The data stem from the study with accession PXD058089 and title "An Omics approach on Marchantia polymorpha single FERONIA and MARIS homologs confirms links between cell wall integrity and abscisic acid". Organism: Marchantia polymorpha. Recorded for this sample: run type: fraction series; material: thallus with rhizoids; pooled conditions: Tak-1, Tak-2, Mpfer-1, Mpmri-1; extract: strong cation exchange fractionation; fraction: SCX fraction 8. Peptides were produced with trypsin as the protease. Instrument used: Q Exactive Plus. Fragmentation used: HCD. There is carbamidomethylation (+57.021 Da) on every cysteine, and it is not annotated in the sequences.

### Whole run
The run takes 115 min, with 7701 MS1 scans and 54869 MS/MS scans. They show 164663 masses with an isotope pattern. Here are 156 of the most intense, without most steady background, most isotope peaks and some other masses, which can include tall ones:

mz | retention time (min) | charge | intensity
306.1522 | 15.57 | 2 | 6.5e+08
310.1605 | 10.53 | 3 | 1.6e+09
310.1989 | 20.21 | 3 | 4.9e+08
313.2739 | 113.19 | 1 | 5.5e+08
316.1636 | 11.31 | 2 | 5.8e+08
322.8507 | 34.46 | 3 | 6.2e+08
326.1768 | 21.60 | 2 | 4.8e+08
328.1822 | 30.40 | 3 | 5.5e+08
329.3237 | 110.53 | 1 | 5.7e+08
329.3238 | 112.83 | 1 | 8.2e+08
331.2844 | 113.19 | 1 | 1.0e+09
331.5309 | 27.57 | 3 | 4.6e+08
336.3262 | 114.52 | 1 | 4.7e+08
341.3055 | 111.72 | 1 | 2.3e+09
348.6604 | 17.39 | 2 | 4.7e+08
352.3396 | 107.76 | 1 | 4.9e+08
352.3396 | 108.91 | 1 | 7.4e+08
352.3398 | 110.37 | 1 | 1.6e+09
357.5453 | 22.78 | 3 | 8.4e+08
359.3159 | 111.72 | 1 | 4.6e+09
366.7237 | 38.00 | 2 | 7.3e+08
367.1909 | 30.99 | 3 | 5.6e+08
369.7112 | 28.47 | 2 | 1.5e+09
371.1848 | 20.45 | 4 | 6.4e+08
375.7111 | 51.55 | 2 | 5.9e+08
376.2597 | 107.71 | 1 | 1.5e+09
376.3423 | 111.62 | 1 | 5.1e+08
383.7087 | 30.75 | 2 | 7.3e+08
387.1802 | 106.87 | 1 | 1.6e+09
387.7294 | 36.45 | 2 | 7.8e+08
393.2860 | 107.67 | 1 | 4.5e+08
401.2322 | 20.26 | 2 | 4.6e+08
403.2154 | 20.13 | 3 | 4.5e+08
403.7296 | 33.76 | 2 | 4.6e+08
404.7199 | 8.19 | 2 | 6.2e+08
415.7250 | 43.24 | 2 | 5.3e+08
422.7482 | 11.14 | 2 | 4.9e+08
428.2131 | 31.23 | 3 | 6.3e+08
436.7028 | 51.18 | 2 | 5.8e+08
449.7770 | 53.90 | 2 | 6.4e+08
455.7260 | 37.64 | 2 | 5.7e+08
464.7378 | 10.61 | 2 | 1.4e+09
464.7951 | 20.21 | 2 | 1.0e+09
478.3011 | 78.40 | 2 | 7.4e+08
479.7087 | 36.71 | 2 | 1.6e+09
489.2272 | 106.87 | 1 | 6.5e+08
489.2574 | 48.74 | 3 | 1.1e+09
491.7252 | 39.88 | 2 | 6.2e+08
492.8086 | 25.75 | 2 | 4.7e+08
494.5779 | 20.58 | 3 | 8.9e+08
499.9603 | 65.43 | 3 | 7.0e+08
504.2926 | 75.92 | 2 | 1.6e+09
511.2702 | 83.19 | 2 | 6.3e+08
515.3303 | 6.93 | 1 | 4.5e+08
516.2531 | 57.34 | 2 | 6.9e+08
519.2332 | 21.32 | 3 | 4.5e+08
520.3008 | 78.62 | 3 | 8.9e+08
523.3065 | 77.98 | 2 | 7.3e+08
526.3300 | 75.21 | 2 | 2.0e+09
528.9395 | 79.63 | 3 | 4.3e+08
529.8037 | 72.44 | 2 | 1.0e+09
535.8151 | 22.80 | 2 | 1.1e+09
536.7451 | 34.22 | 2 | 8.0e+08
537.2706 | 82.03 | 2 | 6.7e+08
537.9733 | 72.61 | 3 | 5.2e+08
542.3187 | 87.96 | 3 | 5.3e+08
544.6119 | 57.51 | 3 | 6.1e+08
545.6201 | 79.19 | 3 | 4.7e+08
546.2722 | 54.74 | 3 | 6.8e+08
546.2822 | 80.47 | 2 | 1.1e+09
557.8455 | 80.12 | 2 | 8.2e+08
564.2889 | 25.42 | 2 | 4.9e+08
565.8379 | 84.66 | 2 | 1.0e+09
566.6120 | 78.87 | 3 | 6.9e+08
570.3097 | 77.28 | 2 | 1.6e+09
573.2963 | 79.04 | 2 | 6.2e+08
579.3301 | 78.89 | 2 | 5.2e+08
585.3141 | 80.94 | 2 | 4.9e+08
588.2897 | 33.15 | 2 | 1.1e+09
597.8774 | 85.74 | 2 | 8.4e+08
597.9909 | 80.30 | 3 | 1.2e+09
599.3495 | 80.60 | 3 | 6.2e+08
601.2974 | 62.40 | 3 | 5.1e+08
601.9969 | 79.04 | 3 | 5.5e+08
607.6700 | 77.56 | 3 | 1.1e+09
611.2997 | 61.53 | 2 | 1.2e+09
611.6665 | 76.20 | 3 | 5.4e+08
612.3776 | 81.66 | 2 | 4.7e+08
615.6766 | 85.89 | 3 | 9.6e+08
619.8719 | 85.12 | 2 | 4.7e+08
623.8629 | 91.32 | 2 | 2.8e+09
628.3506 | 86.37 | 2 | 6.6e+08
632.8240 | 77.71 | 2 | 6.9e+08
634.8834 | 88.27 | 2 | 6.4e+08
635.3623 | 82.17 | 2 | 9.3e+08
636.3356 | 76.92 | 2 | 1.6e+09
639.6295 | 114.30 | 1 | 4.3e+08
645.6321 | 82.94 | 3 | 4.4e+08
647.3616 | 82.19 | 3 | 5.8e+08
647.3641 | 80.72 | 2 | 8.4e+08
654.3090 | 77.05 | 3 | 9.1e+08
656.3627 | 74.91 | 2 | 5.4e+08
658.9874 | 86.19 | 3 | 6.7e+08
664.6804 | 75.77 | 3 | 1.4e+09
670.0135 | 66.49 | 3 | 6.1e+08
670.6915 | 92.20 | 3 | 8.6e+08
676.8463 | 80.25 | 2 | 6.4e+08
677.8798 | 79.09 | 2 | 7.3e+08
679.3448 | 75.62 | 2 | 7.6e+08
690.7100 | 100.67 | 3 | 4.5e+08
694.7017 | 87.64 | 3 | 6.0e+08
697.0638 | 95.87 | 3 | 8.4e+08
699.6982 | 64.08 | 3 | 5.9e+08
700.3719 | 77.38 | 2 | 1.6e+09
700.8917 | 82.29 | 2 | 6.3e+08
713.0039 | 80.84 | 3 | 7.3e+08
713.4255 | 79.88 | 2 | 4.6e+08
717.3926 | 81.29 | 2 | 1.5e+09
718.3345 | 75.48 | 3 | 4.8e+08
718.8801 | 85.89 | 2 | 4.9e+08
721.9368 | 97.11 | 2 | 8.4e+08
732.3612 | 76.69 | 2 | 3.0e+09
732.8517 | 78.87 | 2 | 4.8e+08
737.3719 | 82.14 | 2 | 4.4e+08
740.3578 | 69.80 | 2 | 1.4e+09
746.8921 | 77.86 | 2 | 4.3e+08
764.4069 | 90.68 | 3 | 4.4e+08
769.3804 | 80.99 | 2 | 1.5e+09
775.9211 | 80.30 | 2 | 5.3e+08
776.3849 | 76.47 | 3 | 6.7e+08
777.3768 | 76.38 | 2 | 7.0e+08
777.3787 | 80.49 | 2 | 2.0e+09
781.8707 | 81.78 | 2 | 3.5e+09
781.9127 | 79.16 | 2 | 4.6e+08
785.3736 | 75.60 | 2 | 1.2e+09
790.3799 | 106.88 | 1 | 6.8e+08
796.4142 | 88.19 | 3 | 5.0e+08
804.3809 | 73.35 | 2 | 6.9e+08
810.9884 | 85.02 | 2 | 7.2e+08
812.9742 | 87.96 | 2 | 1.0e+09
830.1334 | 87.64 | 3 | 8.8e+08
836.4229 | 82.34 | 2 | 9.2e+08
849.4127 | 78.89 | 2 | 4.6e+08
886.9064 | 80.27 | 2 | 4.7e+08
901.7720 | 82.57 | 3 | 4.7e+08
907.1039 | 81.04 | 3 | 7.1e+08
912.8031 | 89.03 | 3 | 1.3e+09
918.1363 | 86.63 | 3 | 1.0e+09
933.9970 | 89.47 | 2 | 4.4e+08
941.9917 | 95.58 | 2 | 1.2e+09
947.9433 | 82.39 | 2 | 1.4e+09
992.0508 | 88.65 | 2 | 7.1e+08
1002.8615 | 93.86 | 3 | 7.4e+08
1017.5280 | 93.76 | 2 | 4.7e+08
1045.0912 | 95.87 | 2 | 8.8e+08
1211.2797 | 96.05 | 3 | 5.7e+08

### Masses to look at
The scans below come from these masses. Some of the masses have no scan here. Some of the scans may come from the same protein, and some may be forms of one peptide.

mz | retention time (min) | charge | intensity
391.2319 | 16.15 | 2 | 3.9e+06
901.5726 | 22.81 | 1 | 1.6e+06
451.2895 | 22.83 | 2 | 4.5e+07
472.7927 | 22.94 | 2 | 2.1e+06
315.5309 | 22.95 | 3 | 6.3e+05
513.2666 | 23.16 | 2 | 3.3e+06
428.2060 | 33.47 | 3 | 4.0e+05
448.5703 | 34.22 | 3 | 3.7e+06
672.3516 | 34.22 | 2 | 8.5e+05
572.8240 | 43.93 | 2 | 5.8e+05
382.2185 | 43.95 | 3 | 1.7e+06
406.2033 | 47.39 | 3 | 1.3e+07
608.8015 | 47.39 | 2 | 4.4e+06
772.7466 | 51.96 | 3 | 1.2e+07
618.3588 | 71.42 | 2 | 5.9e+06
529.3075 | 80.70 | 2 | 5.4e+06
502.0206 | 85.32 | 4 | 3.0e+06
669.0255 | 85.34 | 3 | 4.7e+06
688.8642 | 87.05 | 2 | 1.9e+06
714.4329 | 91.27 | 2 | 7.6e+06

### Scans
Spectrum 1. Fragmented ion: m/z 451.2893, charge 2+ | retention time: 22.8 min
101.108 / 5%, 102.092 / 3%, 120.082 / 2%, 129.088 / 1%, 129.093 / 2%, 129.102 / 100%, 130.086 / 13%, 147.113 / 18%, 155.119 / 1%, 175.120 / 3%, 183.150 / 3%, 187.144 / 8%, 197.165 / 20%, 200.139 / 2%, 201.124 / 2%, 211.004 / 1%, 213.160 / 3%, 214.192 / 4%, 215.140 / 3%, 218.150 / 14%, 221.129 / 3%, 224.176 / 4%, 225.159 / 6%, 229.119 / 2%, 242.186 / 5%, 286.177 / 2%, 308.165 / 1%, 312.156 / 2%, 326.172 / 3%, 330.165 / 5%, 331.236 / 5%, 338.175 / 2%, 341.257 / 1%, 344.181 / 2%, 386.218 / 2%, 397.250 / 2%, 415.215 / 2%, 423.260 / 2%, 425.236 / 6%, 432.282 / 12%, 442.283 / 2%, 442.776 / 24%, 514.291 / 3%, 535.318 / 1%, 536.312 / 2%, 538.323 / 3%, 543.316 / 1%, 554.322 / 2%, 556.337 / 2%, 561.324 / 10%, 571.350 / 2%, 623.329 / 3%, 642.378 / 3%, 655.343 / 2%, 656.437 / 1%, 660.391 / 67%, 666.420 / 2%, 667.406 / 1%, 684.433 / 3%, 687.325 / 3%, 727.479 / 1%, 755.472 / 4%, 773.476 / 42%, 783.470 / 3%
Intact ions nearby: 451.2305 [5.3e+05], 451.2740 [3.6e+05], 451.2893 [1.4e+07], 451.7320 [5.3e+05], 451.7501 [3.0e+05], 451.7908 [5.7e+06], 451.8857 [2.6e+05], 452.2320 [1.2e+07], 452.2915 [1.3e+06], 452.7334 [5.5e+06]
Potential peptides: {"KIVETLAK": "99%"}
Source protein: Uncharacterized protein (AXG93_1712s1150, A0A176VYW6)
Fragment matches: 129.102 -> y_1-H2O; 660.391 -> y_6; 773.476 -> y_7; 442.776 -> prec-NH3 2+; 147.113 -> y_1; 218.150 -> y_2; 130.086 -> y_1-NH3; 432.282 -> y_4; 561.324 -> y_5; 187.144 -> TL-CO internal; 225.159 -> b_2-NH3; 242.186 -> b_2; 330.165 -> VET internal; 101.108 -> a_1; 331.236 -> y_3; 755.472 -> b_7; 214.192 -> a_2; 224.176 -> b_2-H2O; 684.433 -> b_6; 642.378 -> y_6-H2O; 215.140 -> TL internal; 213.160 -> IV internal; 326.172 -> ETL-H2O internal; 442.283 -> prec-H2O 2+; 312.156 -> VET-H2O internal; 571.350 -> b_5; 201.124 -> y_2-NH3; 286.177 -> b_5 2+; 200.139 -> y_2-H2O; 666.420 -> b_6-H2O; 554.322 -> b_5-NH3; 229.119 -> VE internal; 344.181 -> ETL internal; 543.316 -> y_5-H2O; 656.437 -> a_6; 341.257 -> b_3; 667.406 -> b_6-NH3

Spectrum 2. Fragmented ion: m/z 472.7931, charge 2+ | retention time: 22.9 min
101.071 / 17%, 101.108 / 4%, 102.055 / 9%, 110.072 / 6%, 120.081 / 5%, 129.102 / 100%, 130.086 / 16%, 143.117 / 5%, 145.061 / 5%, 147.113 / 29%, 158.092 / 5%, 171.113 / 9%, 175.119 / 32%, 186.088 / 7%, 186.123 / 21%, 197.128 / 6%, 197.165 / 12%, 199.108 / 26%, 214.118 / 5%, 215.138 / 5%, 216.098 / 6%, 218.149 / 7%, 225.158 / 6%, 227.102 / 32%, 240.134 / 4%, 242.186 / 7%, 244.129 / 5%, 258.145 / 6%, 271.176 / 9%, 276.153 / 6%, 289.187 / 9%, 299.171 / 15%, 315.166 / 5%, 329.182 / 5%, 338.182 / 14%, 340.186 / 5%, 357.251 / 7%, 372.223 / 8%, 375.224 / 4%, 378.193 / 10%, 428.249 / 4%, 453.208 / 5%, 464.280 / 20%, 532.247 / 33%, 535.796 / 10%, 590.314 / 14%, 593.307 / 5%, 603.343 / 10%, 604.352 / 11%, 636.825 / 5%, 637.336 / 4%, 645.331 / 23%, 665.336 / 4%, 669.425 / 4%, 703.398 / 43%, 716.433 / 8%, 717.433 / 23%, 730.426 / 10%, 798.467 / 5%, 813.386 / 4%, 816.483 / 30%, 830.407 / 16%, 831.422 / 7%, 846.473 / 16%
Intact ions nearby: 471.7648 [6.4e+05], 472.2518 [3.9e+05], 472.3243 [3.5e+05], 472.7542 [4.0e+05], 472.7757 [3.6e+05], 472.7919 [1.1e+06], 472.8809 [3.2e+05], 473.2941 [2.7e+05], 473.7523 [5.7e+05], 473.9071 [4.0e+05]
Potential peptides: {"KLLSQVEK": "99%"}
Source protein: DUF1118 domain-containing protein (AXG93_2528s1640, A0A176WNR3)
Fragment matches: 129.102 -> y_1-H2O; 703.398 -> y_6; 816.483 -> y_7; 147.113 -> y_1; 464.280 -> prec-NH3 2+; 101.071 -> Q immonium; 130.086 -> y_1-NH3; 590.314 -> y_5; 102.055 -> E immonium; 242.186 -> b_2; 258.145 -> y_2-H2O; 276.153 -> y_2; 225.158 -> b_2-NH3; 315.166 -> SQV internal; 798.467 -> b_7; 329.182 -> LSQ internal; 669.425 -> b_6; 428.249 -> LSQV internal; 101.108 -> a_1; 375.224 -> y_3

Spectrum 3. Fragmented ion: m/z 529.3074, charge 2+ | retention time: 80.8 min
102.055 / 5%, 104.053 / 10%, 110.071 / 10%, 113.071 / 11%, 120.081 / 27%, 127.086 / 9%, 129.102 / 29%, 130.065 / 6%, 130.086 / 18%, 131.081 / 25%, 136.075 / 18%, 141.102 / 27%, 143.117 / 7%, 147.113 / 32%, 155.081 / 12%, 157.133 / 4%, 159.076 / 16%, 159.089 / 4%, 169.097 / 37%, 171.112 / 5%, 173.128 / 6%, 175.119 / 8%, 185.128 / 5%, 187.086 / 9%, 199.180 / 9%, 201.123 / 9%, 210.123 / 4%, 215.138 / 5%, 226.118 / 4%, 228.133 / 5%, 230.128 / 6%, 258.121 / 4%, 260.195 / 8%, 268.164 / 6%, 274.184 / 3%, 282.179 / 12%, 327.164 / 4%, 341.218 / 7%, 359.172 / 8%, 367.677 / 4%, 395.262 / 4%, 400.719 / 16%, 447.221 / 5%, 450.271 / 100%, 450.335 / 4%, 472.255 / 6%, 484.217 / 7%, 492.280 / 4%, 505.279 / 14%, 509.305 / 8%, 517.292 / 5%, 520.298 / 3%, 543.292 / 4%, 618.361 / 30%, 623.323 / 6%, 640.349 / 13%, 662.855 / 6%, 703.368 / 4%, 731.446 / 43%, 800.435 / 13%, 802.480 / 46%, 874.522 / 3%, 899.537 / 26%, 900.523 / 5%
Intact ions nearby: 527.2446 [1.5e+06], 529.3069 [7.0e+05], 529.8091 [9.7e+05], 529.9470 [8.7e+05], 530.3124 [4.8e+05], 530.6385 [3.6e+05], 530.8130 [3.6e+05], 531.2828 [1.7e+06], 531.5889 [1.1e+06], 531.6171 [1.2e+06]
Potential peptides: {"GTPALLNMIK": "99%"}
Source protein: lycopene beta-cyclase (AXG93_517s1030, A0A176VI81)
Fragment matches: 450.271 -> y_8 2+; 802.480 -> y_7; 731.446 -> y_6; 169.097 -> PA internal; 147.113 -> y_1; 618.361 -> y_5; 129.102 -> y_1-H2O; 141.102 -> PA-CO internal; 899.537 -> y_8; 131.081 -> a_2; 130.086 -> y_1-NH3; 159.076 -> b_2; 505.279 -> y_4; 640.349 -> PALLNM internal; 282.179 -> PAL internal; 104.053 -> M immonium; 359.172 -> LNM internal; 509.305 -> PALLN internal; 260.195 -> y_2; 341.218 -> LLN internal; 472.255 -> LLNM internal; 228.133 -> a_3; 185.128 -> AL internal; 492.280 -> y_9-NH3 2+; 327.164 -> b_4; 157.133 -> AL-CO internal; 395.262 -> PALL internal; 520.298 -> prec-H2O 2+

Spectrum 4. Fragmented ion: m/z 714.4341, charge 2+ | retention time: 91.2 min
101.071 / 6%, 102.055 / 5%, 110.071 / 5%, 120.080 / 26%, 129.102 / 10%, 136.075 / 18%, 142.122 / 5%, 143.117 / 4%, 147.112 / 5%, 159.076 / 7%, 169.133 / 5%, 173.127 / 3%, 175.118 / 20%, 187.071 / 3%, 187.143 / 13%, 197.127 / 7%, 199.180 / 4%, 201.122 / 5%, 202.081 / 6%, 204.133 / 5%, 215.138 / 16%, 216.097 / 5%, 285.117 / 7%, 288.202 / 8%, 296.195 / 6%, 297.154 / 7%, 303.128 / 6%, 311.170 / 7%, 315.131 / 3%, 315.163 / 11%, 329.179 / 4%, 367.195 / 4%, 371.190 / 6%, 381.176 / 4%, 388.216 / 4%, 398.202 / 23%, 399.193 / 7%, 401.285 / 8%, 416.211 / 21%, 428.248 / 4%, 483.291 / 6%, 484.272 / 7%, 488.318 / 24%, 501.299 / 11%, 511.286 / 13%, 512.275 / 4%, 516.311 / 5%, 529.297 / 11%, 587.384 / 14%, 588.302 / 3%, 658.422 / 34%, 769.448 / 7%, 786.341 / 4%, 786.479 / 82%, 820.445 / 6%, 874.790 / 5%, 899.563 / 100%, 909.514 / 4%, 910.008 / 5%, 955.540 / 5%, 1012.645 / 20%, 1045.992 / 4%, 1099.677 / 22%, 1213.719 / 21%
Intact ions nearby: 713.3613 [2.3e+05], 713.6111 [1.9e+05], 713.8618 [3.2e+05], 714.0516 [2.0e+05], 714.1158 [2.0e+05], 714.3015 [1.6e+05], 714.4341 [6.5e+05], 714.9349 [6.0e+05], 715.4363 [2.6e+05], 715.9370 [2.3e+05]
Potential peptides: {"LTNSLIQAVSLLR": "99%"}
Source protein: Uncharacterized protein (AXG93_1712s1150, A0A176VYW6)
Fragment matches: 899.563 -> y_8; 786.479 -> y_7; 658.422 -> y_6; 488.318 -> y_4; 398.202 -> b_4-H2O; 1099.677 -> y_10; 1213.719 -> y_11; 416.211 -> b_4; 175.118 -> y_1; 1012.645 -> y_9; 215.138 -> b_2; 587.384 -> y_5; 511.286 -> b_5-H2O; 187.143 -> a_2; 529.297 -> b_5; 501.299 -> a_5; 315.163 -> NSL internal; 401.285 -> y_3; 288.202 -> y_2; 311.170 -> b_3-H2O; 285.117 -> TNS-H2O internal; 769.448 -> y_7-NH3; 297.154 -> NSL-H2O internal; 197.127 -> b_2-H2O; 202.081 -> NS internal; 303.128 -> TNS internal; 101.071 -> Q immonium; 201.122 -> SL internal; 216.097 -> TN internal; 428.248 -> NSLI internal; 388.216 -> a_4; 329.179 -> b_3; 173.127 -> SL-CO internal

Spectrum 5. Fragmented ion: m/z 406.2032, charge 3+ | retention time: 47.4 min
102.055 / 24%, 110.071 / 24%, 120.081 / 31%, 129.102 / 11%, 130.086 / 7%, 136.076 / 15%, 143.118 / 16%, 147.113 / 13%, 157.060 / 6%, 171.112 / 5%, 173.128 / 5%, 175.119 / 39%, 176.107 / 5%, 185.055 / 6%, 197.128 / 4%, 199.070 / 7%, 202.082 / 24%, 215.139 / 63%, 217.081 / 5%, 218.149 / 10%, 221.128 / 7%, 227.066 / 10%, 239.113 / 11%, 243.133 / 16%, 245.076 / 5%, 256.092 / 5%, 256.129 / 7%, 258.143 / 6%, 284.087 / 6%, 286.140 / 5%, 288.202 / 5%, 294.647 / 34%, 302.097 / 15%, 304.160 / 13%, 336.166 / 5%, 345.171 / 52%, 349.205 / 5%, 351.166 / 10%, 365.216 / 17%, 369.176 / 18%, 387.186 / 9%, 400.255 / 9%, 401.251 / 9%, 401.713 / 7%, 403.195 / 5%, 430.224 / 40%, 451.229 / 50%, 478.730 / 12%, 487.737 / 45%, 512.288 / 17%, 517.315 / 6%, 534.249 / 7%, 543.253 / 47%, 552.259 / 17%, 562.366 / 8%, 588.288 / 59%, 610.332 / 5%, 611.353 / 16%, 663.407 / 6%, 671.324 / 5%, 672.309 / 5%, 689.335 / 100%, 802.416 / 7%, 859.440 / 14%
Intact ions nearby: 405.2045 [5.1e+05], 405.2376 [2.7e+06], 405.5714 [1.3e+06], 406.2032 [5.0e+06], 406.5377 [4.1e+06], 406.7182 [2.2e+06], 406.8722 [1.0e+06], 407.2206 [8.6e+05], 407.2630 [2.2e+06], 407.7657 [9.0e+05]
Potential peptides: {"LEDGITHFER": "99%"}
Source protein: MalT-like TPR region domain-containing protein (AXG93_3384s1630, A0A176WF28)
Fragment matches: 689.335 -> y_5; 215.139 -> a_2; 588.288 -> y_4; 345.171 -> y_5 2+; 451.229 -> y_3; 543.253 -> y_9-H2O 2+; 487.737 -> y_8 2+; 430.224 -> y_7 2+; 175.119 -> y_1; 294.647 -> y_4 2+; 120.081 -> F immonium; 110.071 -> H immonium; 102.055 -> E immonium; 552.259 -> y_9 2+; 243.133 -> b_2; 143.118 -> GI-CO internal; 302.097 -> EDG internal; 859.440 -> y_7; 304.160 -> y_2; 478.730 -> y_8-H2O 2+; 239.113 -> TH internal; 227.066 -> ED-H2O internal; 387.186 -> DGIT internal; 401.713 -> y_6 2+; 802.416 -> y_6; 284.087 -> EDG-H2O internal; 171.112 -> GI internal; 217.081 -> ED-CO internal; 245.076 -> ED internal; 672.309 -> y_5-NH3; 671.324 -> y_5-H2O; 286.140 -> DGI internal; 336.166 -> y_5-H2O 2+

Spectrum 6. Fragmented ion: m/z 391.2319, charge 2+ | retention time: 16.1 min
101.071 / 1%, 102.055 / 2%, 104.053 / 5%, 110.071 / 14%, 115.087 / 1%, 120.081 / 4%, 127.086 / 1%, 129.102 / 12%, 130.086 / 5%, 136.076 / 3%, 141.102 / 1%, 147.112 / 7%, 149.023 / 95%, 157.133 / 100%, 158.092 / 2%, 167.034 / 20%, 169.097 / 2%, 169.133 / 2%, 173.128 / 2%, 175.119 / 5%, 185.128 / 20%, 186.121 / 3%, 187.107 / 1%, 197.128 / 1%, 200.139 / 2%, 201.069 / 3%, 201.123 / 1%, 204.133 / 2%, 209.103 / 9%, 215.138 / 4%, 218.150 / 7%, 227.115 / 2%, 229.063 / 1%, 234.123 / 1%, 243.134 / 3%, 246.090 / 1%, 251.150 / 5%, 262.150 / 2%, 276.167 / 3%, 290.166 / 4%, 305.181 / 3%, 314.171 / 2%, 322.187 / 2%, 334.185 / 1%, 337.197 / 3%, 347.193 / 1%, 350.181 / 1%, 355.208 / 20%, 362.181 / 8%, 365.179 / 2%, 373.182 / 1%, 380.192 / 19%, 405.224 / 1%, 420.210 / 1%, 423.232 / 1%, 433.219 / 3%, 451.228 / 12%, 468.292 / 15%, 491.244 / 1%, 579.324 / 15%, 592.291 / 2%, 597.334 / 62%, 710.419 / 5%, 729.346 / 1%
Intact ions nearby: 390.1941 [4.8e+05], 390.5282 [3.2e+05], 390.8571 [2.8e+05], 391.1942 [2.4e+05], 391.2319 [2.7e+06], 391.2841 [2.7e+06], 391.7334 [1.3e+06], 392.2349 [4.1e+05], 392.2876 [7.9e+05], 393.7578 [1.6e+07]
Potential peptides: {"AIEIHAK": "99%"}
Source protein: MalT-like TPR region domain-containing protein (AXG93_3384s1630, A0A176WF28)
Fragment matches: 157.133 -> a_2; 597.334 -> y_5; 355.208 -> y_3; 185.128 -> b_2; 380.192 -> EIH internal; 579.324 -> y_5-H2O; 468.292 -> y_4; 110.071 -> H immonium; 451.228 -> EIHA internal; 129.102 -> y_1-H2O; 209.103 -> HA internal; 362.181 -> EIH-H2O internal; 147.112 -> y_1; 218.150 -> y_2; 710.419 -> y_6; 251.150 -> IH internal; 130.086 -> y_1-NH3; 215.138 -> IE-CO internal; 290.166 -> y_5-H2O 2+; 243.134 -> IE internal; 337.197 -> y_3-H2O; 314.171 -> b_3; 102.055 -> E immonium; 200.139 -> y_2-H2O; 322.187 -> IHA internal; 201.123 -> y_2-NH3

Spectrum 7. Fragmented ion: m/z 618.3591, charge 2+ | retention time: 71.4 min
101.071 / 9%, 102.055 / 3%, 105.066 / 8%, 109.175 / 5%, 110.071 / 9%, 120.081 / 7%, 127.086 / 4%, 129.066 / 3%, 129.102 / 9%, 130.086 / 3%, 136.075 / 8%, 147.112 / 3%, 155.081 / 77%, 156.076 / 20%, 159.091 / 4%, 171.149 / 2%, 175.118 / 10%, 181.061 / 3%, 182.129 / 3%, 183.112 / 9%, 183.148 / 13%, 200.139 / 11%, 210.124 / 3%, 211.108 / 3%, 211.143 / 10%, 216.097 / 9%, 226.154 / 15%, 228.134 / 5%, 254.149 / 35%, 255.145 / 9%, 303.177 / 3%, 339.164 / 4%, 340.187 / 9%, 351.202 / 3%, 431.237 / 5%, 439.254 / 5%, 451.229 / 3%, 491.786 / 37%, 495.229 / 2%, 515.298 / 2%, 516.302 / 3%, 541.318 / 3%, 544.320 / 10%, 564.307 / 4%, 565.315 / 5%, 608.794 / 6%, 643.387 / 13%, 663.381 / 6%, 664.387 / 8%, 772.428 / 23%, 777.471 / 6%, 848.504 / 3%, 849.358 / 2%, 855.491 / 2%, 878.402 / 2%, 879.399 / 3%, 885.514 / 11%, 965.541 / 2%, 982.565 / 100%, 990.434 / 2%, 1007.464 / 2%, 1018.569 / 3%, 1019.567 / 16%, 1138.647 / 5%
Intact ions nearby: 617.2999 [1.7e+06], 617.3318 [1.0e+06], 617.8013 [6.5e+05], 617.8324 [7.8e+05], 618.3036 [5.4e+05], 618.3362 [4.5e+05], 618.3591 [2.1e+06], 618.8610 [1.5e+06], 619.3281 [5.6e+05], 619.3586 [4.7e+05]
Potential peptides: {"PGVPLEVIQQR": "99%"}
Source protein: lycopene beta-cyclase (AXG93_517s1030, A0A176VI81)
Fragment matches: 982.565 -> y_8; 155.081 -> b_2; 491.786 -> y_8 2+; 254.149 -> b_3; 772.428 -> y_6; 226.154 -> a_3; 643.387 -> y_5; 183.148 -> PL-CO internal; 885.514 -> y_7; 544.320 -> y_4; 175.118 -> y_1; 211.143 -> PL internal; 340.187 -> PLE internal; 101.071 -> Q immonium; 1138.647 -> y_10; 431.237 -> y_3; 439.254 -> VPLE internal; 127.086 -> a_2; 303.177 -> y_2; 541.318 -> y_9 2+; 102.055 -> E immonium; 351.202 -> b_4; 965.541 -> y_8-NH3

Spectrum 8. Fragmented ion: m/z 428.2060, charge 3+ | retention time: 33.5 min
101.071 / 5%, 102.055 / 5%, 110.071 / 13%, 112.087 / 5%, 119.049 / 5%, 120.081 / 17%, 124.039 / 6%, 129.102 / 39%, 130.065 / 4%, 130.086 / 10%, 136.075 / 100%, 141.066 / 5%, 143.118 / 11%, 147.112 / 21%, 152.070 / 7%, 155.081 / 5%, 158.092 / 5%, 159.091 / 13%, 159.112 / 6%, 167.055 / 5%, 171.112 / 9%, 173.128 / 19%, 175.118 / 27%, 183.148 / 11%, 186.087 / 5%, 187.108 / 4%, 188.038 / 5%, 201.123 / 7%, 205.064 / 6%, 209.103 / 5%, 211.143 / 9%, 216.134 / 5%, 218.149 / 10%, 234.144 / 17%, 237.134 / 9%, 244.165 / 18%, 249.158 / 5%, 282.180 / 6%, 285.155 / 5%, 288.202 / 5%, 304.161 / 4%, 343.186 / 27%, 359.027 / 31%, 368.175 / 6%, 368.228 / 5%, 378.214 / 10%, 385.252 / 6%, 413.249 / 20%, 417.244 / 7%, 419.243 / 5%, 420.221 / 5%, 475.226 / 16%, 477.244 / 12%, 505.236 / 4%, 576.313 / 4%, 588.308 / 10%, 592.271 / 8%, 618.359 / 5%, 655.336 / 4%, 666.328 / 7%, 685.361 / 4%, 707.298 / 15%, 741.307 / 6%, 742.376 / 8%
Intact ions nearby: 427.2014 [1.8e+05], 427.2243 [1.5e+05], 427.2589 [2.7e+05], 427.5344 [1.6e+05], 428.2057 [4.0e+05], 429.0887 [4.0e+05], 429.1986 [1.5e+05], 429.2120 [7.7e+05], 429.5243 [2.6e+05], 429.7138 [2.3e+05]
Potential peptides: {"KVNAYDDGWSK": "99%"}
Source protein: DUF1118 domain-containing protein (AXG93_2528s1640, A0A176WNR3)
Fragment matches: 136.075 -> Y immonium; 129.102 -> y_1-H2O; 147.112 -> y_1; 413.249 -> b_4; 234.144 -> y_2; 707.298 -> y_6; 159.091 -> W immonium; 477.244 -> y_4; 130.086 -> y_1-NH3; 211.143 -> b_2-NH3; 592.271 -> y_5; 385.252 -> a_4; 216.134 -> y_2-H2O; 420.221 -> y_3; 285.155 -> VNA internal; 576.313 -> b_5

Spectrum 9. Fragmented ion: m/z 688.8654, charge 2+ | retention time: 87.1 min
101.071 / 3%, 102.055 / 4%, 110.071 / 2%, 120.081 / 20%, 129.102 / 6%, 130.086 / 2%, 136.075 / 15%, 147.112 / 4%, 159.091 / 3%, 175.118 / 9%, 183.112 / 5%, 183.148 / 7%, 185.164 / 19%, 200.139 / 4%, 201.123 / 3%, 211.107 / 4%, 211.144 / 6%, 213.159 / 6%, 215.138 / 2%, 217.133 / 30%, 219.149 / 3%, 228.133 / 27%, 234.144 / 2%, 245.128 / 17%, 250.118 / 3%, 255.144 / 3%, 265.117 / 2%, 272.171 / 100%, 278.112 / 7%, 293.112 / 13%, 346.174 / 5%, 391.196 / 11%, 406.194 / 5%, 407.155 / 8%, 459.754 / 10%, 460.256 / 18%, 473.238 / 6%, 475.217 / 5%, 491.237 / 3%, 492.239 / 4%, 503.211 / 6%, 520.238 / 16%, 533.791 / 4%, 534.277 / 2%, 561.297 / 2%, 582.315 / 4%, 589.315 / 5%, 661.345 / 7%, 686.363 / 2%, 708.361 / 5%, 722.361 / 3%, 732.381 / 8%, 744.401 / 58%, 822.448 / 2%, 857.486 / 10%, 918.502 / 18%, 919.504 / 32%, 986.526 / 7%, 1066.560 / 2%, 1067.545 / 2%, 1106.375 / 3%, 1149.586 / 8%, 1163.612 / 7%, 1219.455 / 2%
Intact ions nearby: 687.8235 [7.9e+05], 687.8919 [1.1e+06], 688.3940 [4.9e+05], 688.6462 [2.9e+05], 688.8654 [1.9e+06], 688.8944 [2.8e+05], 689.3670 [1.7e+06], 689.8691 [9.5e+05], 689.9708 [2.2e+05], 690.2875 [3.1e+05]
Potential peptides: {"LNYEIPIFDPR": "99%"}
Source protein: lycopene beta-cyclase (AXG93_517s1030, A0A176VI81)
Fragment matches: 272.171 -> y_2; 744.401 -> y_6; 228.133 -> b_2; 120.081 -> F immonium; 520.238 -> b_4; 136.075 -> Y immonium; 293.112 -> YE internal; 391.196 -> b_3; 857.486 -> y_7; 175.118 -> y_1; 407.155 -> NYE internal; 1149.586 -> y_9; 986.526 -> y_8; 183.148 -> IP-CO internal; 278.112 -> NY internal; 211.144 -> IP internal; 473.238 -> PIFD internal; 503.211 -> b_4-NH3; 406.194 -> YEI internal; 102.055 -> E immonium; 211.107 -> b_2-NH3; 200.139 -> a_2; 250.118 -> NY-CO internal; 255.144 -> y_2-NH3; 265.117 -> YE-CO internal

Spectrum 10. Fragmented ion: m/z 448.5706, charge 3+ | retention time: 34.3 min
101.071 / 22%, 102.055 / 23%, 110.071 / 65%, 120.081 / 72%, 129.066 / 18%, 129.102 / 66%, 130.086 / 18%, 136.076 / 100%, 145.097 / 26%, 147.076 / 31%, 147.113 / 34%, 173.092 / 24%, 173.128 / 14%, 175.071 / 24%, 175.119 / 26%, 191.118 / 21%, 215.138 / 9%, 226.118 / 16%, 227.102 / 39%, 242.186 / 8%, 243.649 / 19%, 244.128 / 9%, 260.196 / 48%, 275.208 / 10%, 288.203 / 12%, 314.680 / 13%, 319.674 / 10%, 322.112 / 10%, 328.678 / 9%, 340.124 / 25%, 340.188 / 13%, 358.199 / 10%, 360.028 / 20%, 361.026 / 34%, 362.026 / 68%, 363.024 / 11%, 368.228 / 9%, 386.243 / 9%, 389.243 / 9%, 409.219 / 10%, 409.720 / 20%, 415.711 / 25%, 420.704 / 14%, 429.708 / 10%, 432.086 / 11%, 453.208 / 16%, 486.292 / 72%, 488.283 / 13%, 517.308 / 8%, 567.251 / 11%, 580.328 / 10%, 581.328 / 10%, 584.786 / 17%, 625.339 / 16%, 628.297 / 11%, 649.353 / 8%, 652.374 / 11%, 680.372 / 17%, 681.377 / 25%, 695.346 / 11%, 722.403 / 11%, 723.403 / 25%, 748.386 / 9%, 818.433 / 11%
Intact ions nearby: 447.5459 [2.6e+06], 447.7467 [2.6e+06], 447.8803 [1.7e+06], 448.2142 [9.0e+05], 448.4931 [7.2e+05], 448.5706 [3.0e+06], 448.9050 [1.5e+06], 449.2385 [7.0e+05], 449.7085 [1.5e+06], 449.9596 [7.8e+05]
Potential peptides: {"DSHLNKYPELK": "99%"}
Source protein: lycopene beta-cyclase (AXG93_517s1030, A0A176VI81)
Fragment matches: 136.076 -> Y immonium; 486.292 -> y_4; 129.102 -> y_1-H2O; 110.071 -> H immonium; 260.196 -> y_2; 147.113 -> y_1; 340.124 -> b_3; 175.071 -> a_2; 102.055 -> E immonium; 243.649 -> y_4 2+; 130.086 -> y_1-NH3; 453.208 -> b_4; 420.704 -> b_7-H2O 2+; 340.188 -> PEL internal; 695.346 -> b_6; 567.251 -> b_5; 429.708 -> b_7 2+; 322.112 -> b_3-H2O; 389.243 -> y_3; 242.186 -> y_2-H2O; 649.353 -> y_5

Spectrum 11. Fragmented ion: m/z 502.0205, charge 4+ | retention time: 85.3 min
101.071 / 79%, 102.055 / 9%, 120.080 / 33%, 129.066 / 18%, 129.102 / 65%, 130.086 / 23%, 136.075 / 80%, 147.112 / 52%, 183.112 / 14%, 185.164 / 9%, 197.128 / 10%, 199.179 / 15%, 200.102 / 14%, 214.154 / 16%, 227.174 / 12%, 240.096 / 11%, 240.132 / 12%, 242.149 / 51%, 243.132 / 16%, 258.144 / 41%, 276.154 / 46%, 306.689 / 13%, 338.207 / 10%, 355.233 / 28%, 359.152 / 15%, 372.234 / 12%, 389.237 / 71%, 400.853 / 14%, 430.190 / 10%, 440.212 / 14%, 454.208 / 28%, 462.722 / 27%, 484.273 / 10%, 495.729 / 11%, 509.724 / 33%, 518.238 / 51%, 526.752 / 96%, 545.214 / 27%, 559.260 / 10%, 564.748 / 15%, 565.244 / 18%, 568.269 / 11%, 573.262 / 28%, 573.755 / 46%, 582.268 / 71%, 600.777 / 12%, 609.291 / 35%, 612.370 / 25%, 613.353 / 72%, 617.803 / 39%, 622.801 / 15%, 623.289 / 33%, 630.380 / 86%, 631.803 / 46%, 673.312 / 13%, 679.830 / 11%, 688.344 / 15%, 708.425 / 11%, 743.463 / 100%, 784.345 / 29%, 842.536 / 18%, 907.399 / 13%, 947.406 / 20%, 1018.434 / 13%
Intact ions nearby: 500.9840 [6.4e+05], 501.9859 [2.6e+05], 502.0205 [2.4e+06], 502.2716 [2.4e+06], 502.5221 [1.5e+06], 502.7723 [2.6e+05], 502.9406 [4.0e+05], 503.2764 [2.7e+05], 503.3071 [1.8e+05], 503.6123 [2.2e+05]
Potential peptides: {"KDDADKYAQQVIQILEK": "99%"}
Source protein: MalT-like TPR region domain-containing protein (AXG93_3384s1630, A0A176WF28)
Fragment matches: 743.463 -> y_6; 630.380 -> y_5; 136.075 -> Y immonium; 101.071 -> Q immonium; 613.353 -> y_5-NH3; 582.268 -> b_10 2+; 389.237 -> y_3; 129.102 -> y_1-H2O; 147.112 -> y_1; 518.238 -> b_9 2+; 242.149 -> IQ internal; 631.803 -> b_11 2+; 276.154 -> y_2; 573.755 -> b_10-NH3 2+; 258.144 -> y_2-H2O; 509.724 -> b_9-NH3 2+; 623.289 -> b_11-NH3 2+; 454.208 -> b_8 2+; 573.262 -> b_10-H2O 2+; 355.233 -> IQI internal; 545.214 -> b_5; 612.370 -> y_5-H2O; 130.086 -> y_1-NH3; 842.536 -> y_7; 243.132 -> LE internal; 214.154 -> IQ-CO internal; 688.344 -> b_12 2+; 359.152 -> b_3; 199.179 -> IL-CO internal; 622.801 -> b_11-H2O 2+; 200.102 -> AQ internal; 673.312 -> b_6; 306.689 -> y_5-H2O 2+; 1018.434 -> b_9-NH3; 372.234 -> y_6 2+; 227.174 -> IL internal; 679.830 -> b_12-NH3 2+; 484.273 -> QILE internal; 430.190 -> b_4; 102.055 -> E immonium

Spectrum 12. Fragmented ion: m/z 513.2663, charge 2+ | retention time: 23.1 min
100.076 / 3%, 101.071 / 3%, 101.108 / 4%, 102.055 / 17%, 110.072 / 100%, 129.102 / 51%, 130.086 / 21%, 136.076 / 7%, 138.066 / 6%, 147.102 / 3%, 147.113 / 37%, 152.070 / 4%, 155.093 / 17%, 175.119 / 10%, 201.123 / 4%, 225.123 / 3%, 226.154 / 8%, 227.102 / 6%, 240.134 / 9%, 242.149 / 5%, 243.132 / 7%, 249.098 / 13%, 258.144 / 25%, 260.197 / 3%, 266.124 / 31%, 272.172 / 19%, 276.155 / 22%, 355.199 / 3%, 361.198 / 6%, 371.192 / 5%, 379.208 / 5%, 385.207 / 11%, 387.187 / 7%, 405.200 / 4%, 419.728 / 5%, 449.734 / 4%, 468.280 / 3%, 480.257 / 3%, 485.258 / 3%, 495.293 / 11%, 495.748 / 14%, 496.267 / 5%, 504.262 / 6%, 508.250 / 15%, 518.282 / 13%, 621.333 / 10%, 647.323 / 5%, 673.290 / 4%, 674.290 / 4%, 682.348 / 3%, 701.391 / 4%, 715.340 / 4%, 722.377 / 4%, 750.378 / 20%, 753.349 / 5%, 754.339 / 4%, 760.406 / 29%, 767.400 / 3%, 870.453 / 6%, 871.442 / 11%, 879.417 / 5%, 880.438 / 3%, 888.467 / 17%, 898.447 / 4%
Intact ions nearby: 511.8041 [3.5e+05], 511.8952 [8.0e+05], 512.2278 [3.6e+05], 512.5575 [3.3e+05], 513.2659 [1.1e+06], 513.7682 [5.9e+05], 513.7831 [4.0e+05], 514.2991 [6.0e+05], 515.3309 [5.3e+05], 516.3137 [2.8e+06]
Potential peptides: {"HQLELEEK": "99%"}
Source protein: Uncharacterized protein (AXG93_1964s1030, A0A176VWB5)
Fragment matches: 110.072 -> H immonium; 129.102 -> y_1-H2O; 147.113 -> y_1; 266.124 -> b_2; 760.406 -> y_6; 258.144 -> y_2-H2O; 276.155 -> y_2; 130.086 -> y_1-NH3; 750.378 -> b_6; 888.467 -> y_7; 102.055 -> E immonium; 508.250 -> b_4; 518.282 -> y_4; 249.098 -> b_2-NH3; 871.442 -> y_7-NH3; 621.333 -> b_5; 243.132 -> LE internal; 387.187 -> y_3-H2O; 870.453 -> y_7-H2O; 361.198 -> b_3-H2O; 504.262 -> prec-H2O 2+; 879.417 -> b_7; 379.208 -> b_3; 242.149 -> QL internal; 647.323 -> y_5; 371.192 -> QLE internal; 101.108 -> K immonium; 722.377 -> a_6; 405.200 -> y_3; 485.258 -> LELE internal; 480.257 -> a_4; 101.071 -> Q immonium; 225.123 -> LE-H2O internal

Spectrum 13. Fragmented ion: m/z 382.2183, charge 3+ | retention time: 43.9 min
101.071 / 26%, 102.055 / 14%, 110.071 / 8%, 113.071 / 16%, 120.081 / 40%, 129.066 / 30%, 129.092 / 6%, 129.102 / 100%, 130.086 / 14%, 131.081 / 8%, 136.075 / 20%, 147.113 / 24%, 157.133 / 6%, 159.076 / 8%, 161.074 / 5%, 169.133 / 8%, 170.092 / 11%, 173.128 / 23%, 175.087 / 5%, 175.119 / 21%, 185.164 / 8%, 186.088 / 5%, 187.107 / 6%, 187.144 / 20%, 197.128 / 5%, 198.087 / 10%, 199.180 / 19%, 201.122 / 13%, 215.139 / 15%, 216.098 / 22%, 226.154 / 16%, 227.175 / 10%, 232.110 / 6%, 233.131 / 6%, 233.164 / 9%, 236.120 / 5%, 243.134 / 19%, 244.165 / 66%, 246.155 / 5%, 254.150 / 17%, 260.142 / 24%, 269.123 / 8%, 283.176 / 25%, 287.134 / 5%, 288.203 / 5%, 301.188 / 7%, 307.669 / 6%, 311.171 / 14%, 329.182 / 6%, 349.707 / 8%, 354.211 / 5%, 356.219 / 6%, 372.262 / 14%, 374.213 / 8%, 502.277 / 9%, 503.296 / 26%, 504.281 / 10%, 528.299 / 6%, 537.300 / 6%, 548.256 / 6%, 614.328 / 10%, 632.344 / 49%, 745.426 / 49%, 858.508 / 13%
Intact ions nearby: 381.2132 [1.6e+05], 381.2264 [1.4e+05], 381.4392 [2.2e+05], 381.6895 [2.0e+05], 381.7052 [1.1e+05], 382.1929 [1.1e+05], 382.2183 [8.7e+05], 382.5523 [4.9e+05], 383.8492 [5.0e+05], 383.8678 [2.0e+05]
Potential peptides: {"AGGTLLEMKPK": "99%"}
Source protein: lycopene beta-cyclase (AXG93_517s1030, A0A176VI81)
Fragment matches: 129.102 -> y_1-H2O; 244.165 -> y_2; 632.344 -> y_5; 745.426 -> y_6; 129.066 -> b_2; 101.071 -> a_2; 503.296 -> y_4; 147.113 -> y_1; 216.098 -> GGT internal; 226.154 -> y_2-H2O; 102.055 -> E immonium; 130.086 -> y_1-NH3; 372.262 -> y_3; 858.508 -> y_7; 614.328 -> y_5-H2O; 198.087 -> GGT-H2O internal; 269.123 -> b_4-H2O; 329.182 -> GGTL internal; 537.300 -> y_10 2+; 528.299 -> y_10-H2O 2+; 307.669 -> y_5-H2O 2+; 356.219 -> LLE internal; 287.134 -> b_4; 186.088 -> b_3

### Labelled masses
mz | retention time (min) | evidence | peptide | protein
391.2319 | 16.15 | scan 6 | AIEIHAK | MalT-like TPR region domain-containing protein (A0A176WF28)
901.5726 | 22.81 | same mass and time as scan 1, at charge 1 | KIVETLAK | Uncharacterized protein (A0A176VYW6)
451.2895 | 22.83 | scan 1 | KIVETLAK | Uncharacterized protein (A0A176VYW6)
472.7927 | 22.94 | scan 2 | KLLSQVEK | DUF1118 domain-containing protein (A0A176WNR3)
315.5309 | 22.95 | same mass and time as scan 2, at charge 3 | KLLSQVEK | DUF1118 domain-containing protein (A0A176WNR3)
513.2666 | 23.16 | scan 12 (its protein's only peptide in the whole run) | HQLELEEK | Uncharacterized protein (A0A176VWB5) (rests on one peptide)
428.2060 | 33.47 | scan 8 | KVNAYDDGWSK | DUF1118 domain-containing protein (A0A176WNR3)
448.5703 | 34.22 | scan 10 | DSHLNKYPELK | lycopene beta-cyclase (A0A176VI81)
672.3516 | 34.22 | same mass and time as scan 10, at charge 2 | DSHLNKYPELK | lycopene beta-cyclase (A0A176VI81)
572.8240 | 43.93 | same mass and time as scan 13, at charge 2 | AGGTLLEMKPK | lycopene beta-cyclase (A0A176VI81)
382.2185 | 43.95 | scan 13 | AGGTLLEMKPK | lycopene beta-cyclase (A0A176VI81)
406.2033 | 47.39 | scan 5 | LEDGITHFER | MalT-like TPR region domain-containing protein (A0A176WF28)
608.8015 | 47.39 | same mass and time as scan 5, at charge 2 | LEDGITHFER | MalT-like TPR region domain-containing protein (A0A176WF28)
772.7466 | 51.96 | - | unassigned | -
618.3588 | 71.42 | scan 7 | PGVPLEVIQQR | lycopene beta-cyclase (A0A176VI81)
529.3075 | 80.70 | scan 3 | GTPALLNMIK | lycopene beta-cyclase (A0A176VI81)
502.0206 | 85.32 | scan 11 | KDDADKYAQQVIQILEK | MalT-like TPR region domain-containing protein (A0A176WF28)
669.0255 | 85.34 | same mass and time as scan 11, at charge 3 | KDDADKYAQQVIQILEK | MalT-like TPR region domain-containing protein (A0A176WF28)
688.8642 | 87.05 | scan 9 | LNYEIPIFDPR | lycopene beta-cyclase (A0A176VI81)
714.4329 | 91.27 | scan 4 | LTNSLIQAVSLLR | Uncharacterized protein (A0A176VYW6)

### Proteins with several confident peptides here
- Scans 1 and 4: 2 peptides of Uncharacterized protein (AXG93_1712s1150, A0A176VYW6). These scans cover residues 911-918 and 921-933 of its 1023 residues.
- Scans 2 and 8: 2 peptides of DUF1118 domain-containing protein (AXG93_2528s1640, A0A176WNR3). These scans cover residues 121-131 and 158-165 of its 267 residues.
- Scans 3, 7, 9, 10 and 13: 5 peptides of lycopene beta-cyclase (AXG93_517s1030, A0A176VI81). These scans cover residues 82-92, 98-108, 293-303, 334-344 and 545-554 of its 562 residues.
- Scans 5, 6 and 11: 3 peptides of MalT-like TPR region domain-containing protein (AXG93_3384s1630, A0A176WF28). These scans cover residues 314-320, 424-440 and 551-560 of its 640 residues.